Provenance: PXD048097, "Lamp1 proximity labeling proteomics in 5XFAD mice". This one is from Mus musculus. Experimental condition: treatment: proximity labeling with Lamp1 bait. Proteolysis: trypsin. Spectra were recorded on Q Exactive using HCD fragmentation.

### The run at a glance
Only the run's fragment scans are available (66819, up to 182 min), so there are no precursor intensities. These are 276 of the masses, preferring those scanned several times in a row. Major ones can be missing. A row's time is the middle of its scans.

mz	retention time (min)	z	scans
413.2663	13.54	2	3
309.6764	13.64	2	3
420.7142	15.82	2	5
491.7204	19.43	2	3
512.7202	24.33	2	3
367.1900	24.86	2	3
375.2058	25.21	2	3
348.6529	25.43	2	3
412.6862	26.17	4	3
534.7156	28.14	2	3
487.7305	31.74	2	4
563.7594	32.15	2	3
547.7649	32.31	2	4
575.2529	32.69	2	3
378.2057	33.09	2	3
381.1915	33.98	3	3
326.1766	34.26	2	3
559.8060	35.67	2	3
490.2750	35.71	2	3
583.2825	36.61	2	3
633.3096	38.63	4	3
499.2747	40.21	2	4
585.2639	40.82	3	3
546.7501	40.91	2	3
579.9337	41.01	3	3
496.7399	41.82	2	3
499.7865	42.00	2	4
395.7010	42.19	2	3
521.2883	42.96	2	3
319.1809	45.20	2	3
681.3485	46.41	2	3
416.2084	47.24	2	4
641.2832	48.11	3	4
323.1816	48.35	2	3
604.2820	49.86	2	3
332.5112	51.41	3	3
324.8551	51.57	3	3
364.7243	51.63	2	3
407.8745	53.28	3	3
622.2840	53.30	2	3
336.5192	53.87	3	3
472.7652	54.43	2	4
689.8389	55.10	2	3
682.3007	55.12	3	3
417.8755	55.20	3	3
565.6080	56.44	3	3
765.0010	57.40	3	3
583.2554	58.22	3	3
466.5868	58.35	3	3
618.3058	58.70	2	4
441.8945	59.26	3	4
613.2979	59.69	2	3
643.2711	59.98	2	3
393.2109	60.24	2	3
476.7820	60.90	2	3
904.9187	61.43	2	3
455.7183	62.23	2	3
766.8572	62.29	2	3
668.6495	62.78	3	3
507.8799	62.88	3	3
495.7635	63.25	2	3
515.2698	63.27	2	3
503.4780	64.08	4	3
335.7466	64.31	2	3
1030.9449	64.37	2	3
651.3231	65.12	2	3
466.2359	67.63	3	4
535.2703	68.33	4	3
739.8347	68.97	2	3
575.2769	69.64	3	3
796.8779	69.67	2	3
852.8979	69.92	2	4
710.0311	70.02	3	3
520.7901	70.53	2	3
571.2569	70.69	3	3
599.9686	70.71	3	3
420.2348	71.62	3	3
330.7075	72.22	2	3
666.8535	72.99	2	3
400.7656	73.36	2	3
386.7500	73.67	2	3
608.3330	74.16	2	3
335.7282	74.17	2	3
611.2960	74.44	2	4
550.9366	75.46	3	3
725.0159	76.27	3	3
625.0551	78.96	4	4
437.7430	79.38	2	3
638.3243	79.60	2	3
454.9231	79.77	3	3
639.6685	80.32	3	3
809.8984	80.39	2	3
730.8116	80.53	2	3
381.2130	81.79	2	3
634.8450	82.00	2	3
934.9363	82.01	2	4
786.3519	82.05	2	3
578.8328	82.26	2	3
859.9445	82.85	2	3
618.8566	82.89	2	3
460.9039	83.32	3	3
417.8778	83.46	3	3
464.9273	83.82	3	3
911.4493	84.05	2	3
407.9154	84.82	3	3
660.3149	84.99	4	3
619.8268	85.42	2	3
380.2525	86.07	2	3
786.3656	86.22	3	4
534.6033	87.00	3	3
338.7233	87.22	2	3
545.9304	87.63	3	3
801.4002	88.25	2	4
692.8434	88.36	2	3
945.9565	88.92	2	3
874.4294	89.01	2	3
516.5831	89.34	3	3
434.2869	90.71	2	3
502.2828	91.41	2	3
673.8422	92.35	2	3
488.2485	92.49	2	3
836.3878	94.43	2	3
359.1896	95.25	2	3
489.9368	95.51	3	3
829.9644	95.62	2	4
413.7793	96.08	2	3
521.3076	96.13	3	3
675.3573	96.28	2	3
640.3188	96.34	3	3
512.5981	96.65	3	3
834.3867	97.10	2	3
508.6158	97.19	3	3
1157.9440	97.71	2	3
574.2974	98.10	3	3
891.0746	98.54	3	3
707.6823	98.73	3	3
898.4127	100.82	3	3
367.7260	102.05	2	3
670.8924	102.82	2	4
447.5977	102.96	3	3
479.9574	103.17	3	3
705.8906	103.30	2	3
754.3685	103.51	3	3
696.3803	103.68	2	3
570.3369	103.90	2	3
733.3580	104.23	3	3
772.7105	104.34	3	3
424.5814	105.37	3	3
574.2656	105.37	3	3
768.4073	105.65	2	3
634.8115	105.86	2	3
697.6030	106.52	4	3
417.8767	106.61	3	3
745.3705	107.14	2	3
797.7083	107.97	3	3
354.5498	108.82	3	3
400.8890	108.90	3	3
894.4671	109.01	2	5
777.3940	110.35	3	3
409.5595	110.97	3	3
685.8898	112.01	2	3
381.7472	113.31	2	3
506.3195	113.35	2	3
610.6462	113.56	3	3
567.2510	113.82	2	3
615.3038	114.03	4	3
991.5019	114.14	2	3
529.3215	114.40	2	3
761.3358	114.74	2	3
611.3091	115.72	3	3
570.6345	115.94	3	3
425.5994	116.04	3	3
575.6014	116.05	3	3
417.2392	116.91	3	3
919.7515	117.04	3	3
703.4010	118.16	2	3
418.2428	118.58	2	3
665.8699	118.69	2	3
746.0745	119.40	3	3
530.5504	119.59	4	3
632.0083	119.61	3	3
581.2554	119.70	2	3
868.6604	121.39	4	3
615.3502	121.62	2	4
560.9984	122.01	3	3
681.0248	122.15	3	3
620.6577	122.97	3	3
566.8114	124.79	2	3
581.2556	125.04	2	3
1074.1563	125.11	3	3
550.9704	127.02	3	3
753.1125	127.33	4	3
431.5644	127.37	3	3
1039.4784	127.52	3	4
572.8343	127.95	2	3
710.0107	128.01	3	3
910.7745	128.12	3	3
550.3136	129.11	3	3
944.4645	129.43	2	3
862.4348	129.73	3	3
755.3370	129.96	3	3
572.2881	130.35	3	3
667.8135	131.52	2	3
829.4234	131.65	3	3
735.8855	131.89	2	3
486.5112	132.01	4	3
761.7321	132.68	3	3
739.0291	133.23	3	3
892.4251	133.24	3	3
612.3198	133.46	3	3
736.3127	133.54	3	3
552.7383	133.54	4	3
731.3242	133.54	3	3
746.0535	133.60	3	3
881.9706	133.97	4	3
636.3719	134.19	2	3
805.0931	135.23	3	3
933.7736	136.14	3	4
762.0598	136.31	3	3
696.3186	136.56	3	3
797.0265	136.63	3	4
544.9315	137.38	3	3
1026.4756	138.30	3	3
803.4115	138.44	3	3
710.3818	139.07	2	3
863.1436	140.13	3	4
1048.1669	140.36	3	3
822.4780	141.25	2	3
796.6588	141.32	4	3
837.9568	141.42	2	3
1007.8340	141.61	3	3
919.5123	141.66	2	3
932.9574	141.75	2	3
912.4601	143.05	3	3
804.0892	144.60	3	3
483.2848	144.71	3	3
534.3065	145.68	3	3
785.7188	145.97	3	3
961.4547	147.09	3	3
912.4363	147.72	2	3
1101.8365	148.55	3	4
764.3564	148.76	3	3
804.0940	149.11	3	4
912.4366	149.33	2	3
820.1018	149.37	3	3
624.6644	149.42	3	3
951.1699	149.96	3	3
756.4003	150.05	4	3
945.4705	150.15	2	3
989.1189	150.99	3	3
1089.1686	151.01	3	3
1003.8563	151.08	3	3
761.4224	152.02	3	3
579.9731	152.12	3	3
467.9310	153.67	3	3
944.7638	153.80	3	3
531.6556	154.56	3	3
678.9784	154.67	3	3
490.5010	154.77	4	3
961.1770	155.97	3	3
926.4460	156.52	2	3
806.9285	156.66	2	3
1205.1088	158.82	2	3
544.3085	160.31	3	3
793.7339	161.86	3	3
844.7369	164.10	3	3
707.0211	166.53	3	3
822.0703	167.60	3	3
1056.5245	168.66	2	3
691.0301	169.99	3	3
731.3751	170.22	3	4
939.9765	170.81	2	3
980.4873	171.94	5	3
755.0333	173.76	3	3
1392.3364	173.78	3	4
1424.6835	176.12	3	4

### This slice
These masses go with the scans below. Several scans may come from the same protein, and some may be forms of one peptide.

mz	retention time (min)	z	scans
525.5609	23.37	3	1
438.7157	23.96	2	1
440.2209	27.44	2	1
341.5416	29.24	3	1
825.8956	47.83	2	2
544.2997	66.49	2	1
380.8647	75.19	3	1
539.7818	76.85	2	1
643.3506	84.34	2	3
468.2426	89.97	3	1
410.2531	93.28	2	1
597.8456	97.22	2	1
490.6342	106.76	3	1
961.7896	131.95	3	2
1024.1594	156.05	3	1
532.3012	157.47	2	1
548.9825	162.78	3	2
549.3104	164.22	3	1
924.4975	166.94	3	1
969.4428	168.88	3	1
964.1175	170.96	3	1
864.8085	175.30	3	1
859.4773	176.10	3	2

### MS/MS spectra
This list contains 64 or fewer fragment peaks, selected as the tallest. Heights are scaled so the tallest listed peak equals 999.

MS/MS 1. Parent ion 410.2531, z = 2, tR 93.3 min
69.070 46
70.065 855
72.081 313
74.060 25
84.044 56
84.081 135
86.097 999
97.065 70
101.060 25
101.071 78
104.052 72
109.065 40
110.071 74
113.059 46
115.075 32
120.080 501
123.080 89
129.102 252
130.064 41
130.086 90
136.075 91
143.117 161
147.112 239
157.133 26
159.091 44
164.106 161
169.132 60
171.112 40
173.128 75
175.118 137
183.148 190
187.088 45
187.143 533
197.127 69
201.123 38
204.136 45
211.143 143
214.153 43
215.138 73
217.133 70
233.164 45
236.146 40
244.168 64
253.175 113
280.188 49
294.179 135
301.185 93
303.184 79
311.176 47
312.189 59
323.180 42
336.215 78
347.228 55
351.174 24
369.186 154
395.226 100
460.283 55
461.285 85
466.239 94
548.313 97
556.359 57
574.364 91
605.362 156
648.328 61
Assigned peaks:
  70.065 Imm-P
  74.060 a1
  84.081 Imm-K-NH3
  86.097 Imm-L/I
  120.080 Imm-F
  129.102 y1-H2O
  130.086 y1-NH3
  147.112 y1
  183.148 int. LP-CO
  187.143 a2
  197.127 b2-H2O
  211.143 int. LP
  215.138 b2
  294.179 y2
  303.184 y5^2+
  312.189 b3
  395.226 y3
  605.362 y5
Top hit: TLPITFK, probability 98%
Likely also present: RPDPIDWSLK [z=3] - y3 347.228, b3 369.186, b4 466.239, y5 648.328

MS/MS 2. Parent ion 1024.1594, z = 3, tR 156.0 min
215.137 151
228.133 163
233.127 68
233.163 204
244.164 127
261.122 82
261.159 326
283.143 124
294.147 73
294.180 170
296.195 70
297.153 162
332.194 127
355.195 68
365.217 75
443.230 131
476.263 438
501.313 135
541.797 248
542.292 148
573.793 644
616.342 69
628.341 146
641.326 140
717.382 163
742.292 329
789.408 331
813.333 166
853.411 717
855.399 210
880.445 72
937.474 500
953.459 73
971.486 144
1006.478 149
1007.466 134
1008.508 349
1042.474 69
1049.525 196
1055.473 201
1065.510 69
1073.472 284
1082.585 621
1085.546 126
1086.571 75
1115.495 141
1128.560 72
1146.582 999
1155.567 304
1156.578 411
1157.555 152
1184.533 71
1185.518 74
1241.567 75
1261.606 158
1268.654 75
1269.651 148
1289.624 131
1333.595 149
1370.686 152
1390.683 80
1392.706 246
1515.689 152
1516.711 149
Assigned peaks:
  233.163 a2
  261.159 b2
  294.147 y2
  294.180 int. PPV
  297.153 int. PAQ
  332.194 b3
  541.797 y10-CH4SO^2+
  573.793 y10^2+
  628.341 b6
  641.326 y5
  789.408 y7-CH4SO
  853.411 y7
  1049.525 y9
  1055.473 b10-H2O
  1073.472 b10
  1082.585 y10-CH4SO
  1128.560 y10-H2O
  1146.582 y10
  1261.606 y11
  1333.595 b12
  1515.689 b14-H2O
Top hit: LFAPAQSQDDPYLSIYDPPVPDFTVM(+15.99)K, probability 90%

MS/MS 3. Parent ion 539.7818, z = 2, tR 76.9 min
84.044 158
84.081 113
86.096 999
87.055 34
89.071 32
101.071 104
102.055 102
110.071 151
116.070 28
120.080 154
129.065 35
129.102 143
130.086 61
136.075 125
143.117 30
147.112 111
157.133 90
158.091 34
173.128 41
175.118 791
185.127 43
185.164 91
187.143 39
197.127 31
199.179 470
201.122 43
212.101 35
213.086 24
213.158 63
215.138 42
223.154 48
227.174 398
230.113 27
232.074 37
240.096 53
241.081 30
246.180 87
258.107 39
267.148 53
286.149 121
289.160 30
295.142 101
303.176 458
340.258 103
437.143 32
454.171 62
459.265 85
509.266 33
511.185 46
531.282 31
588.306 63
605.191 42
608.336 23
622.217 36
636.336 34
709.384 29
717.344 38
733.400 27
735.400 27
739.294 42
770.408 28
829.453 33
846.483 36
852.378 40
Assigned peaks:
  84.044 Imm-E-H2O
  86.096 Imm-L/I
  101.071 Imm-Q
  102.055 Imm-E
  158.091 y1-NH3
  175.118 y1
  185.164 int. IV-CO
  199.179 a2
  213.158 int. IV
  227.174 b2
  286.149 y2-NH3
  303.176 y2
  340.258 b3
  437.143 y3-NH3
  454.171 y3
  511.185 y4
  622.217 y5-H2O
  739.294 y6
  852.378 y7
Top hit: LIIVEGC(+47.98)QR, probability 90%

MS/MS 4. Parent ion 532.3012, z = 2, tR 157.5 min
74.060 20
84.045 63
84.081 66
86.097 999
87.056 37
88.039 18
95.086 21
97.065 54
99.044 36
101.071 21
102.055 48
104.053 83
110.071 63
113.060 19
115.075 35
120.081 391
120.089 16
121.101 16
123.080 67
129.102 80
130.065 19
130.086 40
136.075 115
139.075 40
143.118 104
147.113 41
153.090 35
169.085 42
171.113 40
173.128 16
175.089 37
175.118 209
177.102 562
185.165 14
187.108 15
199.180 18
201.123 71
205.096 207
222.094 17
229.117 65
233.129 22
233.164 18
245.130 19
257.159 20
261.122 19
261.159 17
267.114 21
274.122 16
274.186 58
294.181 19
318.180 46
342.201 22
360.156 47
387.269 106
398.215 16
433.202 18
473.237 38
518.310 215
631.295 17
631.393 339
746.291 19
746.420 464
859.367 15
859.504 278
Assigned peaks:
  86.097 Imm-L/I
  88.039 Imm-D
  104.053 Imm-M
  120.081 Imm-F
  175.118 y1
  177.102 a2
  201.123 int. LD-CO
  205.096 b2
  229.117 int. LD
  233.164 int. FL-CO
  245.130 int. LM
  257.159 y2-NH3
  261.159 int. FL
  274.186 y2
  318.180 b3
  342.201 int. LDL
  360.156 int. DLM
  387.269 y3
  433.202 b4
  473.237 int. LDLM
  518.310 y4
  631.393 y5
  746.420 y6
  859.504 y7
Top hit: GFLDLMLVR, probability 99%

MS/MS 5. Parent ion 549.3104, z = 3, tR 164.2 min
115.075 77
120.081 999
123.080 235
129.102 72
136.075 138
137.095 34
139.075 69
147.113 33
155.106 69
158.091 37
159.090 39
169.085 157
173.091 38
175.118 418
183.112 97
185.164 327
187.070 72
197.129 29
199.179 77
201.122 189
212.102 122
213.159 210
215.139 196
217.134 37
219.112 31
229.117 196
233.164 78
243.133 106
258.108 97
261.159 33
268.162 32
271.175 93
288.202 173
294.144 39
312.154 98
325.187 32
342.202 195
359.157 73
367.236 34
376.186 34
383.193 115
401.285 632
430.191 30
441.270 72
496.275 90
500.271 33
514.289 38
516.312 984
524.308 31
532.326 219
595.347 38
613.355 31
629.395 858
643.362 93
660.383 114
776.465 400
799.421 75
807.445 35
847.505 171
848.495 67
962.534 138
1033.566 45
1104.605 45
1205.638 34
Assigned peaks:
  120.081 Imm-F
  158.091 y1-NH3
  173.091 int. TA
  175.118 y1
  183.112 int. VT-H2O
  185.164 a2
  187.070 int. AD
  201.122 int. VT
  213.159 b2
  219.112 int. AF
  229.117 int. VQ(+0.98)
  233.164 int. FL-CO
  258.108 int. AAD
  261.159 int. FL
  271.175 y2-NH3
  288.202 y2
  342.202 b3
  359.157 int. TAAD
  376.186 int. FLD
  401.285 y3
  441.270 b4
  516.312 y4
  524.308 b5-H2O
  595.347 b6-H2O
  613.355 b6
  629.395 y5
  776.465 y6
  799.421 b8
  847.505 y7
  962.534 y8
  1033.566 y9
  1104.605 y10
  1205.638 y11
Top hit: IVQ(+0.98)VTAADAFLDLIR, probability 99%

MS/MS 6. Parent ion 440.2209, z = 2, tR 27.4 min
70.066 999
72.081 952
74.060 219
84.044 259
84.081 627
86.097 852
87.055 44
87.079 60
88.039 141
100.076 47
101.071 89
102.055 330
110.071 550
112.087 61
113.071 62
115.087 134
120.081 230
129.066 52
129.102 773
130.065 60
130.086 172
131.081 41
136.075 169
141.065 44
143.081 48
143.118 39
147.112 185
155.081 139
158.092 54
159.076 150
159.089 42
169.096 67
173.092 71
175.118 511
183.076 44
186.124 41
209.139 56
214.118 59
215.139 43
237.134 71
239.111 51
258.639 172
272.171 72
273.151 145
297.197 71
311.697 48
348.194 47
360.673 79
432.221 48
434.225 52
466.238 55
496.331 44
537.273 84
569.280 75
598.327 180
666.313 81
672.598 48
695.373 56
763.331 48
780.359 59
Assigned peaks:
  72.081 Imm-V
  84.044 Imm-E-H2O
  87.055 Imm-N
  101.071 Imm-Q
  102.055 Imm-E
  112.087 Imm-R-NH3
  136.075 Imm-Y
  158.092 y1-NH3
  175.118 y1
  186.124 a2
  214.118 b2
  466.238 y3
  537.273 y4
  666.313 y5
  763.331 y6-NH3
  780.359 y6
Top hit: VNEAQYR, probability 99%

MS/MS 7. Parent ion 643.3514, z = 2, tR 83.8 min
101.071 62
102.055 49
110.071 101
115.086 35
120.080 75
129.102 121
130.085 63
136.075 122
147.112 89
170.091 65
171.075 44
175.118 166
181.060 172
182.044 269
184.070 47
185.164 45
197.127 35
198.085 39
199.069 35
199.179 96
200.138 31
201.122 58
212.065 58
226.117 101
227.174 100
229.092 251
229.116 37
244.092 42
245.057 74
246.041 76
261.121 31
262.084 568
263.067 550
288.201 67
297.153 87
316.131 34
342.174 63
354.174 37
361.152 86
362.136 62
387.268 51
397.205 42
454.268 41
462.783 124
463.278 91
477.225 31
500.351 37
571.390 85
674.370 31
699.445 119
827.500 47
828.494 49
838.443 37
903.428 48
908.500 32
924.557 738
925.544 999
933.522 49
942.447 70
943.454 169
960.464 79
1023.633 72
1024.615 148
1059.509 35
Assigned peaks:
  101.071 Imm-Q
  175.118 y1
  199.069 b2-CH4SO
  245.057 b2-H2O
  246.041 b2-NH3
  263.067 b2
  288.201 y2
  354.174 int. PQQ
  362.136 b3
  387.268 y3
  454.268 y8-NH3^2+
  462.783 y8^2+
  500.351 y4
  571.390 y5
  699.445 y6
  827.500 y7
  924.557 y8
  1023.633 y9
Top hit: N(+0.98)M(+15.99)VPQQALVIR, probability 70% / NM(+15.99)VPQ(+0.98)QALVIR, probability 25%
Too few site-determining ions to place the modification firmly.

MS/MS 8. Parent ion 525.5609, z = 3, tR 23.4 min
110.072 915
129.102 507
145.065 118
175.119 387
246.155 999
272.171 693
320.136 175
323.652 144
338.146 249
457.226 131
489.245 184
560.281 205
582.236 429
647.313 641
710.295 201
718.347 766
Assigned peaks:
  110.072 Imm-H
  175.119 y1
  246.155 y2
  320.136 b3-H2O
  338.146 b3
  489.245 y4
  560.281 y5
  582.236 b5
  647.313 y6
  710.295 b6
  718.347 y7
Top hit: HEAPM(+15.99)QM(+15.99)ASAQDAR, probability 99%

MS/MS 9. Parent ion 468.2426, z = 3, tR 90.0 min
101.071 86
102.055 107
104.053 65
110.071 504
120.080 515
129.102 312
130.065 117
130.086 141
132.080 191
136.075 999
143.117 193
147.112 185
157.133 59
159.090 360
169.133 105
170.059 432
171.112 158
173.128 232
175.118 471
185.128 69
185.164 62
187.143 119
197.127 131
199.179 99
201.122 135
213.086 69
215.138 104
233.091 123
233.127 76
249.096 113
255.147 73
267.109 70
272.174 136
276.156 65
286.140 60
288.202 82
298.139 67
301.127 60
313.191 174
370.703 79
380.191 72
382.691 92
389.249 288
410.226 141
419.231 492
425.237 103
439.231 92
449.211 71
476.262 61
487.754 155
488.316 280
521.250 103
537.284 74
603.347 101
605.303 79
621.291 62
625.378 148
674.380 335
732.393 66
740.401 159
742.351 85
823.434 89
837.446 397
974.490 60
Assigned peaks:
  102.055 Imm-E
  110.071 Imm-H
  136.075 Imm-Y
  159.090 Imm-W
  173.128 int. VT-CO
  175.118 y1
  187.143 int. TL-CO
  197.127 int. TL-H2O
  201.122 int. VT
  215.138 int. TL
  249.096 int. EH-H2O
  267.109 int. EH
  272.174 a2
  286.140 int. GEV
  288.202 y2
  301.127 int. HY
  380.191 int. IEH
  389.249 y3
  487.754 y8^2+
  488.316 y4
  674.380 y6
  837.446 y7
Top hit: WIEHYGEVTLR, probability 99%

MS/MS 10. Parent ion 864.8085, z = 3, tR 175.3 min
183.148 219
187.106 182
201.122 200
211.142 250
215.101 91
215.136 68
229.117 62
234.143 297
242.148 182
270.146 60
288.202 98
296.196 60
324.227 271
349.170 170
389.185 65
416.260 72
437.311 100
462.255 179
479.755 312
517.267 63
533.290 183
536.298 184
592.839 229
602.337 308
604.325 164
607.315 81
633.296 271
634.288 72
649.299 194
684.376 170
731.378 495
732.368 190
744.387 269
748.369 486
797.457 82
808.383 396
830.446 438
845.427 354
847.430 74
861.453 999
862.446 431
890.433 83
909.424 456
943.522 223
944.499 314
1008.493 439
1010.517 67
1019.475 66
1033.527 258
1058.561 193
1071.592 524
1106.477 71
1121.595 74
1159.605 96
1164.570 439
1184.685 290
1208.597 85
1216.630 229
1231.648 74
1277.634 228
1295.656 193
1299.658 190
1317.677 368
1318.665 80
Assigned peaks:
  234.143 y2
  324.227 int. LPL
  349.170 y3
  437.311 int. LPLI
  462.255 y4
  533.290 y5
  604.325 y6
  649.299 b5
  744.387 y8-CH4SO
  748.369 b6
  808.383 y8
  845.427 y9-CH4SO
  861.453 b7
  909.424 y9
  944.499 y10-CH4SO
  1008.493 y10
  1071.592 b9
  1121.595 y11
  1184.685 b10
  1208.597 y12
  1231.648 y13-CH4SO
  1277.634 y13-H2O
  1295.656 y13
Top hit: MLQM(+31.99)LVLPLIISSLVTGM(+15.99)AALDSK, probability 80% / M(+31.99)LQMLVLPLIISSLVTGM(+15.99)AALDSK, probability 10%
Too few site-determining ions to place the modification firmly.

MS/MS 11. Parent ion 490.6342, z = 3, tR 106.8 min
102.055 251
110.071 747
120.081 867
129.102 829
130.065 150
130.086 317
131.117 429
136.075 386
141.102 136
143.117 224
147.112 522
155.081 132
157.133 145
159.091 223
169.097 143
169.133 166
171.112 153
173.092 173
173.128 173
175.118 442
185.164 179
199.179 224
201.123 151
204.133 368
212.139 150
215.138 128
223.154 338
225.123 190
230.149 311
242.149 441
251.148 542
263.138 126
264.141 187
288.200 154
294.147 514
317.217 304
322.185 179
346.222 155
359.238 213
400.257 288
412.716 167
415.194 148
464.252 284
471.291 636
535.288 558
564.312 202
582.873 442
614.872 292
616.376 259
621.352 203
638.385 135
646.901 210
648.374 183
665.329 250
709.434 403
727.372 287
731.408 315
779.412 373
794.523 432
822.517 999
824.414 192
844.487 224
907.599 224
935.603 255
Assigned peaks:
  129.102 y1-H2O
  130.086 y1-NH3
  147.112 y1
  225.123 b2-NH3
  230.149 y2-CH4SO
  242.149 b2
  294.147 y2
  400.257 y4-CH4SO
  464.252 y4
  471.291 y5-CH4SO
  535.288 y5
  582.873 y11-CH4SO^2+
  614.872 y11^2+
  648.374 y6
  709.434 b6
  794.523 a7
  822.517 b7
  844.487 y8-H2O
  907.599 a8
  935.603 b8
Top hit: LQLRPTLIAGIM(+15.99)K, probability 99%

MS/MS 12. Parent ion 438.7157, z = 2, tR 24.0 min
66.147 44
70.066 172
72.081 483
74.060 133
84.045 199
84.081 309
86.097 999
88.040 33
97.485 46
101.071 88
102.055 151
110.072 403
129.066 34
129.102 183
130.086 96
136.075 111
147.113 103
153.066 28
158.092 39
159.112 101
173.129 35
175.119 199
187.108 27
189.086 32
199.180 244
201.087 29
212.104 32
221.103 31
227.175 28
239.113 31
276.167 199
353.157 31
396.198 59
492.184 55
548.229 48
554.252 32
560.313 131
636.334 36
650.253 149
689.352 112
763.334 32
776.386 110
Assigned peaks:
  84.081 Imm-K-NH3
  86.097 Imm-L/I
  110.072 Imm-H
  129.102 y1-H2O
  130.086 y1-NH3
  147.113 y1
  199.180 a2
  227.175 b2
  353.157 int. SAHG
  492.184 y4
  650.253 y6
  763.334 y7
Top hit: IISAHGC(+47.98)K, probability 60%

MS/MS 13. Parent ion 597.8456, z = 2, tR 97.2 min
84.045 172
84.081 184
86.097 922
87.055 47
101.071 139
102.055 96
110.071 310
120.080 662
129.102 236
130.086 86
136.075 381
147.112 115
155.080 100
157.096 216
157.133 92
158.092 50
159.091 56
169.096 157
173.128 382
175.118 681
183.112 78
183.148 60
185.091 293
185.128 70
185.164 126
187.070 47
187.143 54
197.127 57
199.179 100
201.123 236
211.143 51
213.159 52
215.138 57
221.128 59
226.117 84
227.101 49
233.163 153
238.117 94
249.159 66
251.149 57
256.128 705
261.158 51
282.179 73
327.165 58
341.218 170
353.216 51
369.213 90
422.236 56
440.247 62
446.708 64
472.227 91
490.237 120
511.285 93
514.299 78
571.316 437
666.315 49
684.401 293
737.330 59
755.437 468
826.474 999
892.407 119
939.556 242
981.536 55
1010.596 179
Assigned peaks:
  84.045 Imm-E-H2O
  86.097 Imm-L/I
  102.055 Imm-E
  155.080 int. GP
  157.096 a2
  157.133 int. AI-CO
  158.092 y1-NH3
  169.096 int. PA
  175.118 y1
  183.148 int. PI-CO
  185.091 b2
  185.128 int. AI
  211.143 int. PI
  238.117 b3-H2O
  256.128 b3
  282.179 int. PAI
  341.218 a4
  353.216 int. PAIA
  369.213 b4
  422.236 b5-H2O
  440.247 b5
  511.285 b6
  514.299 y4
  571.316 y5
  684.401 y6
  755.437 y7
  826.474 y8
  939.556 y9
  1010.596 y10
Top hit: SPAIAALGPIER, probability 99%

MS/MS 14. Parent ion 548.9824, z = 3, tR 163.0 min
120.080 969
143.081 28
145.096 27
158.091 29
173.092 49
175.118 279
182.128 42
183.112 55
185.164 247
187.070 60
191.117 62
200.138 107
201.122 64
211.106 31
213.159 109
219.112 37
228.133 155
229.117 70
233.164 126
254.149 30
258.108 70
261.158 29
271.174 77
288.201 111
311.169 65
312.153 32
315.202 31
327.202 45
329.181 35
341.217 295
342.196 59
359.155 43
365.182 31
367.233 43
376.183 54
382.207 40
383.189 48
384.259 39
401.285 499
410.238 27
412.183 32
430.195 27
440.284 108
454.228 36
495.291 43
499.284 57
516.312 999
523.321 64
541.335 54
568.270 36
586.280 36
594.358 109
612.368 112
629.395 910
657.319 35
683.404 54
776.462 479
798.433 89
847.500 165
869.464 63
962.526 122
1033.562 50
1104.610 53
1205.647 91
Compared with scan 5, this peptide measures about 0.98 Da lighter. Shared peaks include scan 5's y4, y5, y6, y7, y8, y9, y10 and y11. Moved by the same mass: scan 5's b3 to 341.217, b4 to 440.284, b6 to 612.368, b8 to 798.433.
Assigned peaks:
  120.080 Imm-F
  143.081 int. AA
  145.096 int. TA-CO
  158.091 y1-NH3
  173.092 int. TA
  175.118 y1
  183.112 int. VT-H2O
  185.164 a2
  187.070 int. AD
  191.117 int. AF-CO
  200.138 int. VQ-CO
  201.122 int. VT
  213.159 b2
  219.112 int. AF
  228.133 int. VQ
  229.117 int. LD
  233.164 int. FL-CO
  258.108 int. AAD
  261.158 int. FL
  271.174 y2-NH3
  288.201 y2
  311.169 int. QVT-H2O
  315.202 y5^2+
  327.202 int. VQV
  329.181 int. QVT
  341.217 b3
  359.155 int. TAAD
  376.183 int. FLD
  384.259 y3-NH3
  401.285 y3
  440.284 b4
  499.284 y4-NH3
  516.312 y4
  523.321 b5-H2O
  541.335 b5
  594.358 b6-H2O
  612.368 b6
  629.395 y5
  683.404 b7
  776.462 y6
  798.433 b8
  847.500 y7
  869.464 b9
  962.526 y8
  1033.562 y9
  1104.610 y10
  1205.647 y11
Top hit: IVQVTAADAFLDLIR, probability 99%

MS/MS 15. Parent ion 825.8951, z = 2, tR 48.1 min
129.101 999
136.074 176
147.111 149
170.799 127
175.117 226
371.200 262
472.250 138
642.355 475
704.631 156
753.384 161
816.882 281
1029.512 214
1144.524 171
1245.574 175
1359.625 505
Assigned peaks:
  129.101 y1-H2O
  136.074 Imm-Y
  147.111 y1
  371.200 y3
  472.250 y4
  642.355 y6
  753.384 y7-NH3
  816.882 parent-H2O^2+
  1029.512 y9
  1144.524 y10
  1245.574 y11
  1359.625 y12
Top hit: KYNTDC(+57.02)VQGLTHSK, probability 99%

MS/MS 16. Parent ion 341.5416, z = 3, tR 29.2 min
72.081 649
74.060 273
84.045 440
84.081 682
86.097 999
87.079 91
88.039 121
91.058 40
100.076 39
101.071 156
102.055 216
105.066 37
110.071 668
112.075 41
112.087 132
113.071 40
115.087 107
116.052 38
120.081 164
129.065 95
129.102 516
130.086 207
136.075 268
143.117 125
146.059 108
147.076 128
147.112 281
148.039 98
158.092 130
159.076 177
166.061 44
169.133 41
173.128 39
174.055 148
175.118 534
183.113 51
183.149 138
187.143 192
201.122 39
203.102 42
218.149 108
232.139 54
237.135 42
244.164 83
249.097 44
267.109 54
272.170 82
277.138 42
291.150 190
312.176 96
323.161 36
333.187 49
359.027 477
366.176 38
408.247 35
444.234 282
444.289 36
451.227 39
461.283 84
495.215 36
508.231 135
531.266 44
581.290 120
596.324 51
Assigned peaks:
  74.060 y1^2+
  84.081 Imm-K-NH3
  86.097 Imm-L/I
  110.071 Imm-H
  112.087 Imm-R-NH3
  129.102 y1-H2O
  130.086 y1-NH3
  147.112 y1
  187.143 a2
  201.122 y2-NH3
  218.149 y2
  461.283 y8^2+
Top hit: TLRPLSHAK, probability 90%

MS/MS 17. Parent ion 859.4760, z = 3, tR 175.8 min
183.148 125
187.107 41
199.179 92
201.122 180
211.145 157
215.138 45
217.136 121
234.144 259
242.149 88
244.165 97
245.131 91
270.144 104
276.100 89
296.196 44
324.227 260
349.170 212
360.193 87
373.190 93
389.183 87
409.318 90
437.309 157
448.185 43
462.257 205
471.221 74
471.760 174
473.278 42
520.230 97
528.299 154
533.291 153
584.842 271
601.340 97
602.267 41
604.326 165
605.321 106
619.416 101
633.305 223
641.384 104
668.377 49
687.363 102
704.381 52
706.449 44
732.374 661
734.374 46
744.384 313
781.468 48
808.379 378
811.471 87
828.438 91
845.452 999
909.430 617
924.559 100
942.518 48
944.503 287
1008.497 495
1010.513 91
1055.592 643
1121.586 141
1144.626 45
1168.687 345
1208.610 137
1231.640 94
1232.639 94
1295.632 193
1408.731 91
Assigned peaks:
  183.148 int. LP-CO
  201.122 int. IS
  211.145 int. LP
  217.136 a2
  234.144 y2
  242.149 int. LQ
  245.131 b2
  276.100 int. QM(+15.99)
  324.227 int. LPL
  349.170 y3
  360.193 int. M(+15.99)LV
  373.190 b3
  389.183 int. LQM(+15.99)
  437.309 int. LPLI
  462.257 y4
  473.278 int. M(+15.99)LVL
  520.230 b4
  533.291 y5
  604.326 y6
  633.305 b5
  668.377 b6-CH4SO
  687.363 y7-CH4SO
  704.381 a6
  732.374 b6
  744.384 y8-CH4SO
  808.379 y8
  828.438 b7-NH3
  845.452 b7
  909.430 y9
  942.518 b8
  944.503 y10-CH4SO
  1008.497 y10
  1055.592 b9
  1121.586 y11
  1168.687 b10
  1208.610 y12
  1231.640 y13-CH4SO
  1232.639 y13-CH4SO isotope
  1295.632 y13
  1408.731 y14
Top hit: MLQM(+15.99)LVLPLIISSLVTGM(+15.99)AALDSK, probability 85% / M(+15.99)LQMLVLPLIISSLVTGM(+15.99)AALDSK, probability 15%
Too few site-determining ions to place the modification firmly.

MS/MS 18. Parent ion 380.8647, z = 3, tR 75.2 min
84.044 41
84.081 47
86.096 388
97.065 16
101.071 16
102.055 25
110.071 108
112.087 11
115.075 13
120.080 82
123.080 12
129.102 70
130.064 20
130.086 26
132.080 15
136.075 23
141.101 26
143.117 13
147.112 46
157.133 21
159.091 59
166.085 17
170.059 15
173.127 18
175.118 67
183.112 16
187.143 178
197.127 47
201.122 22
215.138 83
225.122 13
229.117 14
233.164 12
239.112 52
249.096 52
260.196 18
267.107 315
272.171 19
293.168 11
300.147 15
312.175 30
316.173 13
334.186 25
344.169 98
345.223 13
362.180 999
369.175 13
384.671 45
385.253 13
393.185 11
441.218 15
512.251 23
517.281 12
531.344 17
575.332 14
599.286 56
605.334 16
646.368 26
Assigned peaks:
  84.044 Imm-E-H2O
  86.096 Imm-L/I
  102.055 a1
  110.071 Imm-H
  112.087 Imm-R-NH3
  159.091 Imm-W
  175.118 y1
  215.138 a2
  225.122 b2-H2O
  300.147 y5^2+
  312.175 y2
  384.671 y6-NH3^2+
  393.185 y6^2+
  441.218 y3
  512.251 y4
  599.286 y5
Top hit: ELLWSAEHR, probability 99%

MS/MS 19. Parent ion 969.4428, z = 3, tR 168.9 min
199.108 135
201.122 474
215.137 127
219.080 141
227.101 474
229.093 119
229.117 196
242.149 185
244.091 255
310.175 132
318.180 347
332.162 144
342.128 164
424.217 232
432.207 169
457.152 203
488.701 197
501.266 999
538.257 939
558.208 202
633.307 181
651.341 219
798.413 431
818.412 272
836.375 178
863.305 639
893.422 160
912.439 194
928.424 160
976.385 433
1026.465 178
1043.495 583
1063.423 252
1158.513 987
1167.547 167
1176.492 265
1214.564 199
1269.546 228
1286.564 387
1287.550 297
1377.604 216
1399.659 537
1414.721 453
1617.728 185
Assigned peaks:
  199.108 int. PE-CO
  201.122 b2
  219.080 int. M(+15.99)A
  227.101 int. PE
  229.093 int. NN
  242.149 int. LQ
  244.091 int. QD
  310.175 y2
  332.162 int. M(+15.99)AI
  342.128 int. PED
  424.217 y3
  457.152 int. PEDD
  538.257 y4
  651.341 y5
  798.413 y6
  912.439 y7
  1026.465 y8-NH3
  1043.495 y8
  1063.423 b10
  1158.513 y9
  1176.492 b11
  1269.546 y10-NH3
  1286.564 y10
  1399.659 y11
  1617.728 y13
Top hit: SLPEDDTSM(+15.99)AILSMLQDMNFINNYK, probability 99%

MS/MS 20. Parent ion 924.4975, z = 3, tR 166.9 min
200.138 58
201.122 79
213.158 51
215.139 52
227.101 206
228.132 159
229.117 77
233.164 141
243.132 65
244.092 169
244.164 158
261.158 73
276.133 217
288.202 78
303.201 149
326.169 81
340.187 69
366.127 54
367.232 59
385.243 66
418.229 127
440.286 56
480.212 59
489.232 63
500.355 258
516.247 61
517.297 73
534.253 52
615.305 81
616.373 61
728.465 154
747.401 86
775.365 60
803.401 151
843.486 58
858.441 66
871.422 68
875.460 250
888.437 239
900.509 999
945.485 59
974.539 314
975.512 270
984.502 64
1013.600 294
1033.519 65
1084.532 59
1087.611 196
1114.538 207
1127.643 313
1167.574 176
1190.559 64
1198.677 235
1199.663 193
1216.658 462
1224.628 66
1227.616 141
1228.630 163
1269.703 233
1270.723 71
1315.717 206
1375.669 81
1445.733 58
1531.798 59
Assigned peaks:
  288.202 y2
  340.187 int. PEL
  367.232 b4-H2O
  385.243 b4
  500.355 y4
  728.465 y6
  843.486 y7
  871.422 b8-NH3
  888.437 b8
  900.509 y8
  1013.600 y9
  1114.538 b10
  1127.643 y10
  1198.677 y11
  1227.616 b11
  1228.630 y22-H2O^2+
  1269.703 y12
Top hit: IALSLM(+15.99)DQPELFQAANLGDLDVLLR, probability 99%

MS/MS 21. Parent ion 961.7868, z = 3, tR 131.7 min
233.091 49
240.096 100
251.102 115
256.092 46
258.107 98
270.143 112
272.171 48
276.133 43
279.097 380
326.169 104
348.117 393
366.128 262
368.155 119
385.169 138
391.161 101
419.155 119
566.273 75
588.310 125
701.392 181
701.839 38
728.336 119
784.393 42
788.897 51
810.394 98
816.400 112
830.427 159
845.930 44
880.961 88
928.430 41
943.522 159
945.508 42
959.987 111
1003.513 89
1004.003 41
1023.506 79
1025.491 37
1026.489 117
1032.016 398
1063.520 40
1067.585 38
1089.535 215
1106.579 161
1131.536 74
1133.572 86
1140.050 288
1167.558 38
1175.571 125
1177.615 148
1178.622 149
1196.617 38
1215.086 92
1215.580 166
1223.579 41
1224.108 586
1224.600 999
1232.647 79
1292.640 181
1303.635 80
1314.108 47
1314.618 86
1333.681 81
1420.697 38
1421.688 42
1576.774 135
Assigned peaks:
  240.096 b2-H2O
  258.107 b2
  588.310 y6
  701.392 y7
  784.393 y14^2+
  830.427 y8
  943.522 y9
  1106.579 y10
  1177.615 y11
  1178.622 y11 isotope
  1292.640 y12
  1420.697 y13
  1421.688 y13 isotope
Top hit: EQPLDEEM(+15.99)KEAFQN(+0.98)AYLELGGLGER, probability 85%

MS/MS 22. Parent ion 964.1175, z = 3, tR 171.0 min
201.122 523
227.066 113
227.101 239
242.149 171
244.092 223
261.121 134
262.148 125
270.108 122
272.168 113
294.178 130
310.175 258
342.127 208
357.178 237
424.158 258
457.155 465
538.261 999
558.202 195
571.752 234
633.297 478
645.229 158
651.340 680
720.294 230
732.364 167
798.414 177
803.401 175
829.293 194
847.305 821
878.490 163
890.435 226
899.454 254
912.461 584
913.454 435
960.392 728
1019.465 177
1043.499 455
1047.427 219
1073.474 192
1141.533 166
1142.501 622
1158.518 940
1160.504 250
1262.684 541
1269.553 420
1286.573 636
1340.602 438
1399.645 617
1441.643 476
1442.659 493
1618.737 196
Compared with scan 19, the neutral mass is about 15.98 Da lighter. Shared peaks include that scan's y2, y4, y5, y6, y8, y9, y10 and y11. Moved by the same mass: that scan's b10 to 1047.427, b11 to 1160.504.
Assigned peaks:
  201.122 b2
  227.101 int. PE
  242.149 int. LQ
  244.092 int. QD
  261.121 y4-NH3^2+
  310.175 y2
  342.127 int. PED
  357.178 int. LQD
  457.155 int. PEDD
  538.261 y4
  558.202 int. PEDDT
  645.229 int. PEDDTS
  651.340 y5
  798.414 y6
  912.461 y7
  913.454 y15-H2O^2+
  1043.499 y8
  1047.427 b10
  1142.501 b11-H2O
  1158.518 y9
  1160.504 b11
  1269.553 y10-NH3
  1286.573 y10
  1399.645 y11
Top hit: SLPEDDTSMAILSMLQDMNFINNYK, probability 99%

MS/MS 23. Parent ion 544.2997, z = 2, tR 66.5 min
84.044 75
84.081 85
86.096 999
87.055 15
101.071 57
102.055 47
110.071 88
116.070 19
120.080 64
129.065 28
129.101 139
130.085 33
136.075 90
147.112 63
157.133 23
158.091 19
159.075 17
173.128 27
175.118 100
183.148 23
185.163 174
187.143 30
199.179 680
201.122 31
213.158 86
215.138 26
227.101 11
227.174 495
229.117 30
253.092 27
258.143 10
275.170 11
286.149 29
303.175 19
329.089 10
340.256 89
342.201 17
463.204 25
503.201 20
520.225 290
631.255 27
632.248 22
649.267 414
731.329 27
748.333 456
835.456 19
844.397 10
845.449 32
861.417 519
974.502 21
Compared with scan 3, the neutral mass is about 9.04 Da heavier. Recurring here: that scan's b2, b3, y1 and y2. Moved by the same mass: that scan's y3 to 463.204, y4 to 520.225, y6 to 748.333, y7 to 861.417.
Assigned peaks:
  84.044 Imm-E-H2O
  86.096 Imm-L/I
  101.071 Imm-Q
  102.055 Imm-E
  158.091 y1-NH3
  175.118 y1
  185.163 int. IV-CO
  199.179 a2
  201.122 int. VE-CO
  213.158 int. IV
  227.174 b2
  229.117 int. VE
  286.149 y2-NH3
  303.175 y2
  340.256 b3
  342.201 int. IVE
  463.204 y3
  503.201 y4-NH3
  520.225 y4
  631.255 y5-H2O
  649.267 y5
  748.333 y6
  844.397 y7-NH3
  861.417 y7
  974.502 y8
Top hit: LIIVEGC(+57.02)QR, probability 99%

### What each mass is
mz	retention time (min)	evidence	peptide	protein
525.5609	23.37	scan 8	HEAPM(+15.99)QM(+15.99)ASAQDAR	Rab3c
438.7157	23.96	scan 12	IISAHGC(+47.98)K (uncertain)	Atp1a3, if the peptide is right
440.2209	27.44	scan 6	VNEAQYR	Pde2a
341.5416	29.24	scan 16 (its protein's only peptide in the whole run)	TLRPLSHAK	Sh2d5 (rests on one peptide)
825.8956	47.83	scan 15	KYNTDC(+57.02)VQGLTHSK	Atp1a3
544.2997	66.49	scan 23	LIIVEGC(+57.02)QR	Atp1a3 (or a close relative)
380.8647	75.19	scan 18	ELLWSAEHR	Pex5l
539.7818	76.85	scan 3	LIIVEGC(+47.98)QR	Atp1a3 (or a close relative)
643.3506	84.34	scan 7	N(+0.98)M(+15.99)VPQQALVIR (site uncertain)	Atp1a3 (or a close relative)
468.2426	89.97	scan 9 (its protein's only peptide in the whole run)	WIEHYGEVTLR	Osbpl6 (rests on one peptide)
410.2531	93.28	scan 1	TLPITFK	Slc1a3 (or a close relative)
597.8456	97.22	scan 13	SPAIAALGPIER	Pmpcb
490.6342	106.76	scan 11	LQLRPTLIAGIM(+15.99)K	Gstk1
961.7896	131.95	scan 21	EQPLDEEM(+15.99)KEAFQN(+0.98)AYLELGGLGER	Atp1a3
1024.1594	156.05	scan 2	LFAPAQSQDDPYLSIYDPPVPDFTVM(+15.99)K	Mpi
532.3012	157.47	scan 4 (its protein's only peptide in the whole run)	GFLDLMLVR	Pak5 (rests on one peptide)
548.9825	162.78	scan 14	IVQVTAADAFLDLIR	Slc1a3
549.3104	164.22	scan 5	IVQ(+0.98)VTAADAFLDLIR	Slc1a3
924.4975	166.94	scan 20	IALSLM(+15.99)DQPELFQAANLGDLDVLLR	Pex5l
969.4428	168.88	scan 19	SLPEDDTSM(+15.99)AILSMLQDMNFINNYK	Pde2a
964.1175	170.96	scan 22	SLPEDDTSMAILSMLQDMNFINNYK	Pde2a
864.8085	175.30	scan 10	MLQM(+31.99)LVLPLIISSLVTGM(+15.99)AALDSK (site uncertain)	Slc1a3
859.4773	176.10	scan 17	MLQM(+15.99)LVLPLIISSLVTGM(+15.99)AALDSK (site uncertain)	Slc1a3

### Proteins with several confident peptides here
- Scans 1, 5, 10, 14 and 17: 3 peptides of Excitatory amino acid transporter 1 (Slc1a3, P56564). These scans cover residues 91-114, 161-175 and 368-374 of its 543 residues. 1 of the peptides could also come from a close relative.
- Scans 3, 7, 15, 21 and 23: 4 peptides of Sodium/potassium-transporting ATPase subunit alpha-3 (Atp1a3, Q6PIC6). These scans cover residues 44-57, 153-163, 517-541 and 689-697 of its 1013 residues. 2 of the peptides could also come from a close relative. Scan 12 may belong here too.
- Scans 6, 19 and 22: 2 peptides of cGMP-dependent 3',5'-cyclic phosphodiesterase (Pde2a, Q922S4). These scans cover residues 556-562 and 608-632 of its 939 residues.
- Scans 18 and 20: 2 peptides of PEX5-related protein (Pex5l, Q8C437). These scans cover residues 148-156 and 537-561 of its 567 residues.